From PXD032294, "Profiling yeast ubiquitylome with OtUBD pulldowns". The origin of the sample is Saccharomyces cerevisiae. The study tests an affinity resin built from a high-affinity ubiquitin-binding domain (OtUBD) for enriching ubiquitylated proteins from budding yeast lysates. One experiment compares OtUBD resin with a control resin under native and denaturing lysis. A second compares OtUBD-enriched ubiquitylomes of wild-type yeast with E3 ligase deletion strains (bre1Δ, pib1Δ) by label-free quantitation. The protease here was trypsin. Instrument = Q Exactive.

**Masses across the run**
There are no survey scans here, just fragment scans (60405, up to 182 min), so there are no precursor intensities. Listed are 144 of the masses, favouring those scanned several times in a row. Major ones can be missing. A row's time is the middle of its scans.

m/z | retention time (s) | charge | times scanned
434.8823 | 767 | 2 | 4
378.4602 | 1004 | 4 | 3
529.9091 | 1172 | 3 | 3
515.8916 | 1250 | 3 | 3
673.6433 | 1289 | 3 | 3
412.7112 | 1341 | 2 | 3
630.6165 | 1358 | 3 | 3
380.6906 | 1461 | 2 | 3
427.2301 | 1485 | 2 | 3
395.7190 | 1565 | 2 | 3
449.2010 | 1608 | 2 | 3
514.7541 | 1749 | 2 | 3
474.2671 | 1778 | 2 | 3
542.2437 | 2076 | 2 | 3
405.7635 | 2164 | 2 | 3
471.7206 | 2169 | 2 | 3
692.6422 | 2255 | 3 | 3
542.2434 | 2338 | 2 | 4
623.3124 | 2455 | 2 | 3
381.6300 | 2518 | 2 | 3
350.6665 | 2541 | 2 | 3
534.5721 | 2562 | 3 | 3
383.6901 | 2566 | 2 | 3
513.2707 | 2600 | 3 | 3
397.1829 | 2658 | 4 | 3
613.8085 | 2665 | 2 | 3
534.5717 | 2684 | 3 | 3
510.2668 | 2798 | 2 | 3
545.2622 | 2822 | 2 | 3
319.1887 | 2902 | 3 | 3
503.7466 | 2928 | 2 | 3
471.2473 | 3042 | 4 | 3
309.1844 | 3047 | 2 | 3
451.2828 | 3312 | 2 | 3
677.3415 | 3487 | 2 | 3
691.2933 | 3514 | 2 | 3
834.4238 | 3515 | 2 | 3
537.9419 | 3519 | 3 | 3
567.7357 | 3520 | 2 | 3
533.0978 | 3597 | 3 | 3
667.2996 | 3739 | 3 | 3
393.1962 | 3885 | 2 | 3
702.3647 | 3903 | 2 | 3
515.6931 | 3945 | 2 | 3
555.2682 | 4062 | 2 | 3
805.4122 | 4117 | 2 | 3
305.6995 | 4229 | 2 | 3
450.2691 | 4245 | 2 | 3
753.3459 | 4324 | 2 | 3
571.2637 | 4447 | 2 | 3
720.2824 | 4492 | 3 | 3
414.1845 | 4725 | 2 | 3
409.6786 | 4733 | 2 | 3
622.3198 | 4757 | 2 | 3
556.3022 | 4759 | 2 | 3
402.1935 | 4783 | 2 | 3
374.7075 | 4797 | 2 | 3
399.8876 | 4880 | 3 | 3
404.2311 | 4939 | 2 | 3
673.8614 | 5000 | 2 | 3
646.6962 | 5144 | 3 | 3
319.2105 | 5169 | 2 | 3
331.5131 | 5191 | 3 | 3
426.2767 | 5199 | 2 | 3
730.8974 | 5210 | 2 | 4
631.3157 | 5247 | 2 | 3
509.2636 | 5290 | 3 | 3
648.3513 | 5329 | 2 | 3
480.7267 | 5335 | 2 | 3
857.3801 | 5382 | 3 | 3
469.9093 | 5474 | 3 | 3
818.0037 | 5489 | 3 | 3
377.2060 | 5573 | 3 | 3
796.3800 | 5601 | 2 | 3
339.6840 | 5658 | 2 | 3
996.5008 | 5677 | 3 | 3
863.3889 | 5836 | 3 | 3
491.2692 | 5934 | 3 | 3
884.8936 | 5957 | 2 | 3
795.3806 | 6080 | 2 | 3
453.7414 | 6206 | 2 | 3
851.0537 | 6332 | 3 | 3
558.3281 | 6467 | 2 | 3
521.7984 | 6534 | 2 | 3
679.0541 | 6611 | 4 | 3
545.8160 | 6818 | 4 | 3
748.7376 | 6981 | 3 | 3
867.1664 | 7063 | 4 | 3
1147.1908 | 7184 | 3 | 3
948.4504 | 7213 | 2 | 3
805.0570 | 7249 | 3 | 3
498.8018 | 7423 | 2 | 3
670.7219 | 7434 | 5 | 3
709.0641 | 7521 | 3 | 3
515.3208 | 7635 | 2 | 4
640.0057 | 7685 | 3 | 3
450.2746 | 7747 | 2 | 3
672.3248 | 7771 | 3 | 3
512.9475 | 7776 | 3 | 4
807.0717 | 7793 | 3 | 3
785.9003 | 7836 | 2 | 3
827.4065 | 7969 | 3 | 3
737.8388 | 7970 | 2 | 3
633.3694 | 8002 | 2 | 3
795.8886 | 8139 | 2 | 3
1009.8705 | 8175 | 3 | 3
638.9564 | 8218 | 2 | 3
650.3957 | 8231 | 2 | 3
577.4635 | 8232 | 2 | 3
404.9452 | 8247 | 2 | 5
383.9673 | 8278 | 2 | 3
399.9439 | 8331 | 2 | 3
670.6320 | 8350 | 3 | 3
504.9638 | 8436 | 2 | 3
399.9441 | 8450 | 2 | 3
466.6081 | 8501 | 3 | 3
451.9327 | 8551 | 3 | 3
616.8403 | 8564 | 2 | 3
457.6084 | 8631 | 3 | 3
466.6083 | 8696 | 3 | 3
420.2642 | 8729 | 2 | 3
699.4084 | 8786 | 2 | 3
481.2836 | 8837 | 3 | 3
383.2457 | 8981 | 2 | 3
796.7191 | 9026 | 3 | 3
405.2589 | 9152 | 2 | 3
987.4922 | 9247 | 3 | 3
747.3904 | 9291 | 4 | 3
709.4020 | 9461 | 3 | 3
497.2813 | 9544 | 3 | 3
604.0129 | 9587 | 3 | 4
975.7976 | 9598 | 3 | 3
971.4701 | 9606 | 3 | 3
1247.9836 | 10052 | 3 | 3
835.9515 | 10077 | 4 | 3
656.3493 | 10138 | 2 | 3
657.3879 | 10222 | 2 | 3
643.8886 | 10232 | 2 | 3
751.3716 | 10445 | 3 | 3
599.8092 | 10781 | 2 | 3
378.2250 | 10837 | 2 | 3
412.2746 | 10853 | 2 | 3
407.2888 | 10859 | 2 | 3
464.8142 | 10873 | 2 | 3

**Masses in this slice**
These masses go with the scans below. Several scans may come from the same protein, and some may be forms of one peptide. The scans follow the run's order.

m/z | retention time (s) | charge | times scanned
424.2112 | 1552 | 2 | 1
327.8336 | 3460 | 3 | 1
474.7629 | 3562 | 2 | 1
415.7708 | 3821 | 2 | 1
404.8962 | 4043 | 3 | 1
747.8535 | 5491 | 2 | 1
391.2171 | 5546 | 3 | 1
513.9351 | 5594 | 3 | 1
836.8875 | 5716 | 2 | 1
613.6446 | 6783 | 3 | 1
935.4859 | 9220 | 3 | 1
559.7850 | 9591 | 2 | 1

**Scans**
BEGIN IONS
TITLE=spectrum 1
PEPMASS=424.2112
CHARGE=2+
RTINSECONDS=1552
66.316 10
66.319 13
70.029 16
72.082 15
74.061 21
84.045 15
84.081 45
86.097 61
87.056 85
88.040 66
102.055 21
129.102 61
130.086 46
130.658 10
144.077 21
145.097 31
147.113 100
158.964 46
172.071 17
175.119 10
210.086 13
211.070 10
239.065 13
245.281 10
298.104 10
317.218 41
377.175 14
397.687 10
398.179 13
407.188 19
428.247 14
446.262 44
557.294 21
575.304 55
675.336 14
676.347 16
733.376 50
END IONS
Fragment assignments: {"y1": 147.113, "y3": 317.218, "y4": 446.262, "y5": 575.304, "y6": 676.347, "y7": 733.376, "b2": 172.071, "y1-H2O": 129.102, "y1-NH3": 130.086, "y4-H2O": 428.247, "y5-H2O": 557.294, "a1": 87.056, "a2": 144.077, "imm T": 74.061, "imm E-H2O": 84.045, "imm K-NH3": 84.081, "imm L/I": 86.097, "imm E": 102.055}
First choice: NGTEEGLK
Estimated confidence: near certain
Next best: n/a
Source protein: Glutamate--tRNA ligase, cytoplasmic (GUS1, P46655) (or a close relative)

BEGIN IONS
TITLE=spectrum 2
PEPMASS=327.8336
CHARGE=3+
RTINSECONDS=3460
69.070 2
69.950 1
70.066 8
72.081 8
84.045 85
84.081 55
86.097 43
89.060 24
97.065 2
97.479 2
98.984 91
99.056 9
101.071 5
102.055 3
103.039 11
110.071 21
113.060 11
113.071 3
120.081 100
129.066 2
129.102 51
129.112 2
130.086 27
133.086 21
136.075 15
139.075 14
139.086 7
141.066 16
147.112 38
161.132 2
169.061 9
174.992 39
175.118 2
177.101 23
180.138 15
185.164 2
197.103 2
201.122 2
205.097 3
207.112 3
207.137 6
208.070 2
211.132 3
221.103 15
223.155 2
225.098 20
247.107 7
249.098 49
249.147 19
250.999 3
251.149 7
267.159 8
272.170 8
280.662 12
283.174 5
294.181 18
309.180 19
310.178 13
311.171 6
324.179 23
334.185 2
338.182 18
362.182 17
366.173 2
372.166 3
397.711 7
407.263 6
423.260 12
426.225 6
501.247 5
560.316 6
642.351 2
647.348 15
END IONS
Fragment assignments: {"y1": 147.112, "y2": 310.178, "y3": 423.260, "y4": 560.316, "y4^2+": 280.662, "y5": 647.348, "y5^2+": 324.179, "y6^2+": 397.711, "y7^2+": 426.225, "y1-H2O": 129.102, "y1-NH3": 130.086, "b2-H2O": 169.061, "a1": 102.055, "internal SHL": 338.182, "internal FSH": 372.166, "internal SHLY": 501.247, "imm E-H2O": 84.045, "imm K-NH3": 84.081, "imm L/I": 86.097, "imm H": 110.071, "imm F": 120.081, "imm Y": 136.075}
First choice: EGFSHLYK picked at isotope +1
Estimated confidence: near certain
Next best: n/a
Source protein: Mitochondrial 2-oxodicarboxylate carrier 1 (ODC1, Q03028)

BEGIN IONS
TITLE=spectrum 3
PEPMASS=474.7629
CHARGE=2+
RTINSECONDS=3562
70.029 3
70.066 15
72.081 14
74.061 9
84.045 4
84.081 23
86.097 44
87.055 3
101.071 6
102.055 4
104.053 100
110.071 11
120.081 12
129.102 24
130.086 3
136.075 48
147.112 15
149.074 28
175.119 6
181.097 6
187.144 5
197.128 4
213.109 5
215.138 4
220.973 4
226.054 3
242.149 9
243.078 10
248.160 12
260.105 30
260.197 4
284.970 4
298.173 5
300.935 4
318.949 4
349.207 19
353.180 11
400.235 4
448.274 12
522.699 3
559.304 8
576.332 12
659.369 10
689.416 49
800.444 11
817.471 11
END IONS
Fragment assignments: {"y1": 147.112, "y2": 248.160, "y3": 349.207, "y4": 448.274, "y5": 576.332, "y6": 689.416, "y7": 817.471, "b2": 260.105, "y1-H2O": 129.102, "y1-NH3": 130.086, "y5-NH3": 559.304, "y7-NH3": 800.444, "y7-H2O^2+": 400.235, "b2-NH3": 243.078, "internal QL": 242.149, "imm V": 72.081, "imm T": 74.061, "imm Q-NH3": 84.045, "imm K-NH3": 84.081, "imm L/I": 86.097, "imm Q": 101.071, "imm M": 104.053}
First choice: MQLQVTTK
Estimated confidence: near certain
Next best: n/a
Source protein: Mitochondrial 2-oxodicarboxylate carrier 1 (ODC1, Q03028)

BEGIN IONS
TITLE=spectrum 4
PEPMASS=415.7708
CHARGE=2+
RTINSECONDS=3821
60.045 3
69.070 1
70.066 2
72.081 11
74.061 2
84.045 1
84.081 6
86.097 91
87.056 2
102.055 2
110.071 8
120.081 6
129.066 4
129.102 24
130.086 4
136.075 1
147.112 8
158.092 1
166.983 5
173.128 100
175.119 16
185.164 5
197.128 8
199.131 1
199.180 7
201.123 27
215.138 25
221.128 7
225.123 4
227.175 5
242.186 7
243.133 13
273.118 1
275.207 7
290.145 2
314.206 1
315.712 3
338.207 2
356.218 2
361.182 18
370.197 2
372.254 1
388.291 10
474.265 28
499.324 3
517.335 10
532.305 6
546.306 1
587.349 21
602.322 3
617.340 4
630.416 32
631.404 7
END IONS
Fragment assignments: {"y1": 147.112, "y2": 275.207, "y3": 388.291, "y4": 517.335, "y5": 630.416, "y5^2+": 315.712, "y6^2+": 372.254, "b2": 201.123, "b3": 314.206, "y1-H2O": 129.102, "y1-NH3": 130.086, "y4-H2O": 499.324, "a1": 60.045, "a2": 173.128, "internal LL-CO": 199.180, "internal LE-CO": 215.138, "internal LE-H2O": 225.123, "internal LL": 227.175, "internal LK": 242.186, "internal LE": 243.133, "internal LLE-H2O": 338.207, "internal LLE": 356.218, "imm E-H2O": 84.045, "imm K-NH3": 84.081, "imm L/I": 86.097, "imm E": 102.055}
First choice: SLLELKK
Estimated confidence: very likely
Next best: n/a
Source protein: Glutamate--tRNA ligase, cytoplasmic (GUS1, P46655)

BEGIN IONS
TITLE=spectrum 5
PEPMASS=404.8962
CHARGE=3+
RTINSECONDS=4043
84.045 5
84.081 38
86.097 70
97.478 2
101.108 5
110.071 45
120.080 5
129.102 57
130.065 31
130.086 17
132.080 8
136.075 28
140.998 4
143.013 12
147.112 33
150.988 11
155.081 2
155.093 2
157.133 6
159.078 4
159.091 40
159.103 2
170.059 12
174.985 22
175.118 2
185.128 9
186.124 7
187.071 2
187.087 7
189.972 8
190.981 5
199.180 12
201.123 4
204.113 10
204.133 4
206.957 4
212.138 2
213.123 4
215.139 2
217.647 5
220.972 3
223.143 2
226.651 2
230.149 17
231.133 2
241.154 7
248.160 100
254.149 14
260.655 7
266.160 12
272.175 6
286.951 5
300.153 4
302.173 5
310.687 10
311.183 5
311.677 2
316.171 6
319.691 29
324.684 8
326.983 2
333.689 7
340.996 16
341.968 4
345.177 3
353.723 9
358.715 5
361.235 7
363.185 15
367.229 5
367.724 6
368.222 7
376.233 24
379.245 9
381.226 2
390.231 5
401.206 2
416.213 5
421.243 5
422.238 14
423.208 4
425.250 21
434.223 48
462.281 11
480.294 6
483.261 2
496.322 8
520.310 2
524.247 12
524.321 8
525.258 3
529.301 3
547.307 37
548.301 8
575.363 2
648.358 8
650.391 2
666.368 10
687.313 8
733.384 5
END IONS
Fragment assignments: {"y1": 147.112, "y2": 248.160, "y3": 363.185, "y4": 434.223, "y5": 547.307, "y6": 733.384, "b2": 266.160, "b3": 379.245, "b4": 480.294, "b5": 666.368, "b5^2+": 333.689, "b6^2+": 390.231, "b8^2+": 483.261, "y1-H2O": 129.102, "y1-NH3": 130.086, "y2-H2O": 230.149, "y2-NH3": 231.133, "y3-H2O": 345.177, "y4-H2O": 416.213, "y5-H2O": 529.301, "b3-H2O": 361.235, "b4-H2O": 462.281, "b5-H2O": 648.358, "b5-H2O^2+": 324.684, "b6-H2O^2+": 381.226, "internal LA-CO": 157.133, "internal AD-CO": 159.078, "internal LA": 185.128, "internal AD": 187.071, "internal LT": 215.139, "internal LAD": 300.153, "imm K-NH3": 84.081, "imm L/I": 86.097, "imm K": 101.108, "imm H": 110.071, "imm W": 159.091}
First choice: HKLTWLADTK
Estimated confidence: near certain
Next best: n/a
Source protein: Glutamate--tRNA ligase, cytoplasmic (GUS1, P46655)

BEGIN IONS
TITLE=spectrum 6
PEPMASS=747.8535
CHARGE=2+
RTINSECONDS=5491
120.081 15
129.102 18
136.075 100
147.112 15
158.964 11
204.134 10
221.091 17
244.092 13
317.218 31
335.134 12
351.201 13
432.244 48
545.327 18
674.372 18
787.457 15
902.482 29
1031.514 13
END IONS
Fragment assignments: {"y1": 147.112, "y3": 317.218, "y4": 432.244, "y5": 545.327, "y6": 674.372, "y7": 787.457, "y8": 902.482, "y9": 1031.514, "b2": 221.091, "b3": 335.134, "y1-H2O": 129.102, "internal NE": 244.092, "imm Y": 136.075}
First choice: YGNEEDLEIN[Deamidated]GIK
Estimated confidence: near certain
Next best: n/a
Source protein: Protein SHQ1 (SHQ1, P40486)

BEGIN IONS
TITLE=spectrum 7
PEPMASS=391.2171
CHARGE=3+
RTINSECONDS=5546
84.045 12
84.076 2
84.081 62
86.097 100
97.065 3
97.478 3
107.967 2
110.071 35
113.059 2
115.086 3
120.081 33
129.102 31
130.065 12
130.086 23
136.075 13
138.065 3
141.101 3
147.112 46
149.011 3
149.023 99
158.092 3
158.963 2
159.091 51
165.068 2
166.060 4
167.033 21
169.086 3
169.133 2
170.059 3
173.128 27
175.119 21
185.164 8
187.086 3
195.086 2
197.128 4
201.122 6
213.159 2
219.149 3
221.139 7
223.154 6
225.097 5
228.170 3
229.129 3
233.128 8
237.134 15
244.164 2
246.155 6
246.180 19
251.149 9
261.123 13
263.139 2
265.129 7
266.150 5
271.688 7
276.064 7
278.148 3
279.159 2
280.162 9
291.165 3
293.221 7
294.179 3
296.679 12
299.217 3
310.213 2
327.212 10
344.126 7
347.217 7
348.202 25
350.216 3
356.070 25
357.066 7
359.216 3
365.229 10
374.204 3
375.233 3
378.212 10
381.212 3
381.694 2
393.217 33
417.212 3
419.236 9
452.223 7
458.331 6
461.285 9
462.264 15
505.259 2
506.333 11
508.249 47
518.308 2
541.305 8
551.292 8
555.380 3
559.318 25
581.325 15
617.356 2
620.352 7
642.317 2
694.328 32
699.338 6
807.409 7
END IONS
Fragment assignments: {"y1": 175.119, "y2": 246.155, "y4": 508.249, "y5": 694.328, "y6": 807.409, "b2": 228.170, "b3": 365.229, "y1-NH3": 158.092, "y2-NH3": 229.129, "b3-H2O": 347.217, "b3-NH3": 348.202, "b4-NH3": 461.285, "internal VHI": 350.216, "imm K-NH3": 84.081, "imm L/I": 86.097, "imm H": 110.071, "imm F": 120.081, "imm W": 159.091}
First choice: KVHIWDFAR
Estimated confidence: near certain
Next best: n/a
Source protein: Glutamate--tRNA ligase, cytoplasmic (GUS1, P46655)

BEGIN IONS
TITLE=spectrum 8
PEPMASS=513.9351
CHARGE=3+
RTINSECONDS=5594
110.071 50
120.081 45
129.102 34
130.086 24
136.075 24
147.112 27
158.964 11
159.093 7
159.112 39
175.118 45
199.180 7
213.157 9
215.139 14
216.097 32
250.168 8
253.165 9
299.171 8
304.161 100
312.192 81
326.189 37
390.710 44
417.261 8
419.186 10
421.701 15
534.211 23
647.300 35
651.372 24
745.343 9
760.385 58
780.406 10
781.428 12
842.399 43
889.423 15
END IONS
Fragment assignments: {"y1": 175.118, "y2": 304.161, "y3": 419.186, "y4": 534.211, "y5": 647.300, "y6": 760.385, "y7": 889.423, "b3": 417.261, "b5": 651.372, "b5^2+": 326.189, "b6": 780.406, "b6^2+": 390.710, "b2-NH3": 253.165, "imm H": 110.071, "imm F": 120.081}
First choice: LRFPHELIDDER
Estimated confidence: near certain
Next best: n/a
Source protein: Protein SHQ1 (SHQ1, P40486)

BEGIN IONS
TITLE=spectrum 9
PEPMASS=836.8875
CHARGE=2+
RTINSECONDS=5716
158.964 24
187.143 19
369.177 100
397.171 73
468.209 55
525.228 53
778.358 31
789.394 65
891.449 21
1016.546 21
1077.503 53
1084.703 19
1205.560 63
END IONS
Fragment assignments: {"y7": 778.358, "y8": 891.449, "y10": 1077.503, "y12": 1205.560, "b4": 397.171, "b5": 468.209, "b6": 525.228, "a4": 369.177}
First choice: [Gln->pyro-Glu]-QGDLAGADALTENTDAK
Estimated confidence: very likely
Next best: n/a
Source protein: Protein SHQ1 (SHQ1, P40486)

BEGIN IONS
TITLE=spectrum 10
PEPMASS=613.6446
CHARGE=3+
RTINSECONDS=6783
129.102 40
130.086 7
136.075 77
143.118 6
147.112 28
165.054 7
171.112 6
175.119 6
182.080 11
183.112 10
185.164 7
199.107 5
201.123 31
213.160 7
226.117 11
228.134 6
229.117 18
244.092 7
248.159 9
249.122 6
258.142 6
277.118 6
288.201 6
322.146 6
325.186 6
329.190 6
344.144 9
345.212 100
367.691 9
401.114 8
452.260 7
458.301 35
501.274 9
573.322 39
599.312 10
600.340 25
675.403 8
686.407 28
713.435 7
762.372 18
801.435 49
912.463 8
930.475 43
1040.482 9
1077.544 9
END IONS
Fragment assignments: {"y1": 147.112, "y2": 248.159, "y3": 345.212, "y4": 458.301, "y5": 573.322, "y6": 686.407, "y7": 801.435, "y8": 930.475, "y9": 1077.544, "b2": 228.134, "b5": 599.312, "b6": 762.372, "y1-H2O": 129.102, "y1-NH3": 130.086, "y8-H2O": 912.463, "b4-H2O": 452.260, "internal PT-CO": 171.112, "internal PT": 199.107, "internal DL-CO": 201.123, "internal DL": 229.117, "internal NE": 244.092, "internal FE-CO": 249.122, "internal FE": 277.118, "internal DLD": 344.144, "imm Y": 136.075}
First choice: LNKNEYFEDLDLPTK
Estimated confidence: near certain
Next best: n/a
Source protein: Protein SHQ1 (SHQ1, P40486)

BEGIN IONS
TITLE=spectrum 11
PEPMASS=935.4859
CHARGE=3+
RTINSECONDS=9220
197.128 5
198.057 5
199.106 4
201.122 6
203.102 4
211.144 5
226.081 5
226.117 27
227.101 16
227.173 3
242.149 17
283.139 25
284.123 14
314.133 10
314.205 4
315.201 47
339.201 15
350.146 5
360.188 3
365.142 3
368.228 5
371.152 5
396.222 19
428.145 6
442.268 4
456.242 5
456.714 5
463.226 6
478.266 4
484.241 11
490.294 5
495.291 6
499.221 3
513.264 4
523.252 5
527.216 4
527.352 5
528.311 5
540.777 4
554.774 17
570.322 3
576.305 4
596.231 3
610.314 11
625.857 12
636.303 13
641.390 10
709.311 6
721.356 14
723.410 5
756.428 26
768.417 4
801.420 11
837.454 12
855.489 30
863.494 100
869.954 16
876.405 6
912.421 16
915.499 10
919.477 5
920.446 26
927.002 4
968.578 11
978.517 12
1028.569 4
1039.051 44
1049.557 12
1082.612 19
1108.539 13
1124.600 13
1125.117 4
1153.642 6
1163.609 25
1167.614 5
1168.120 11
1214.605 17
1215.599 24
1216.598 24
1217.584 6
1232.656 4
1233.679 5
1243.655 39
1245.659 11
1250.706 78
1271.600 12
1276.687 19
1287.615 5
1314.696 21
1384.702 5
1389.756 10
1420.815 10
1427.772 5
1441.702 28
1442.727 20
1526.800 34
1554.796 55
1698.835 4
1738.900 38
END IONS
Fragment assignments: nothing assigned
First choice: no confident match

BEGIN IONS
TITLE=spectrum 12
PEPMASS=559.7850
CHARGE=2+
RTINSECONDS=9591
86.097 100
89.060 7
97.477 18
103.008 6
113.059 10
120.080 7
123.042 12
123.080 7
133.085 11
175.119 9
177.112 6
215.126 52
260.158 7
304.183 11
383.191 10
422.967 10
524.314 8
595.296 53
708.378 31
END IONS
Fragment assignments: {"y1": 175.119, "y4": 595.296, "y5": 708.378, "imm L/I": 86.097, "imm F": 120.080}
First choice: [Gln->pyro-Glu]-QEGLISFWR
Estimated confidence: very likely
Next best: n/a
Source protein: ADP,ATP carrier protein 3 (AAC3, P18238)

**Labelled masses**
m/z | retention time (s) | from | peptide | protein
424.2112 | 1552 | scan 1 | NGTEEGLK | GUS1 (or a close relative)
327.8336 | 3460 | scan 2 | EGFSHLYK picked at isotope +1 | ODC1
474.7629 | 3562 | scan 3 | MQLQVTTK | ODC1
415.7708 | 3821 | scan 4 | SLLELKK | GUS1
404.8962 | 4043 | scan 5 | HKLTWLADTK | GUS1
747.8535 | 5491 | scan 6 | YGNEEDLEIN[Deamidated]GIK | SHQ1
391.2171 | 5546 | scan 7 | KVHIWDFAR | GUS1
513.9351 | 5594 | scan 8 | LRFPHELIDDER | SHQ1
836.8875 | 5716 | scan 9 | [Gln->pyro-Glu]-QGDLAGADALTENTDAK | SHQ1
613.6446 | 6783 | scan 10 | LNKNEYFEDLDLPTK | SHQ1
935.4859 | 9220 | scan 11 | unlabelled | -
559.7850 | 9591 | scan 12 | [Gln->pyro-Glu]-QEGLISFWR | AAC3

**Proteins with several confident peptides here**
- Scans 1, 4, 5 and 7: 4 peptides of Glutamate--tRNA ligase, cytoplasmic (GUS1, P46655). These scans cover residues 169-175, 333-340, 422-430 and 607-616 of its 708 residues. 1 of the peptides could also come from a close relative.
- Scans 2 and 3: 2 peptides of Mitochondrial 2-oxodicarboxylate carrier 1 (ODC1, Q03028). These scans cover residues 39-46 and 75-82 of its 310 residues.
- Scans 6, 8, 9 and 10: 4 peptides of Protein SHQ1 (SHQ1, P40486). These scans cover residues 51-62, 81-95, 100-116 and 230-242 of its 507 residues.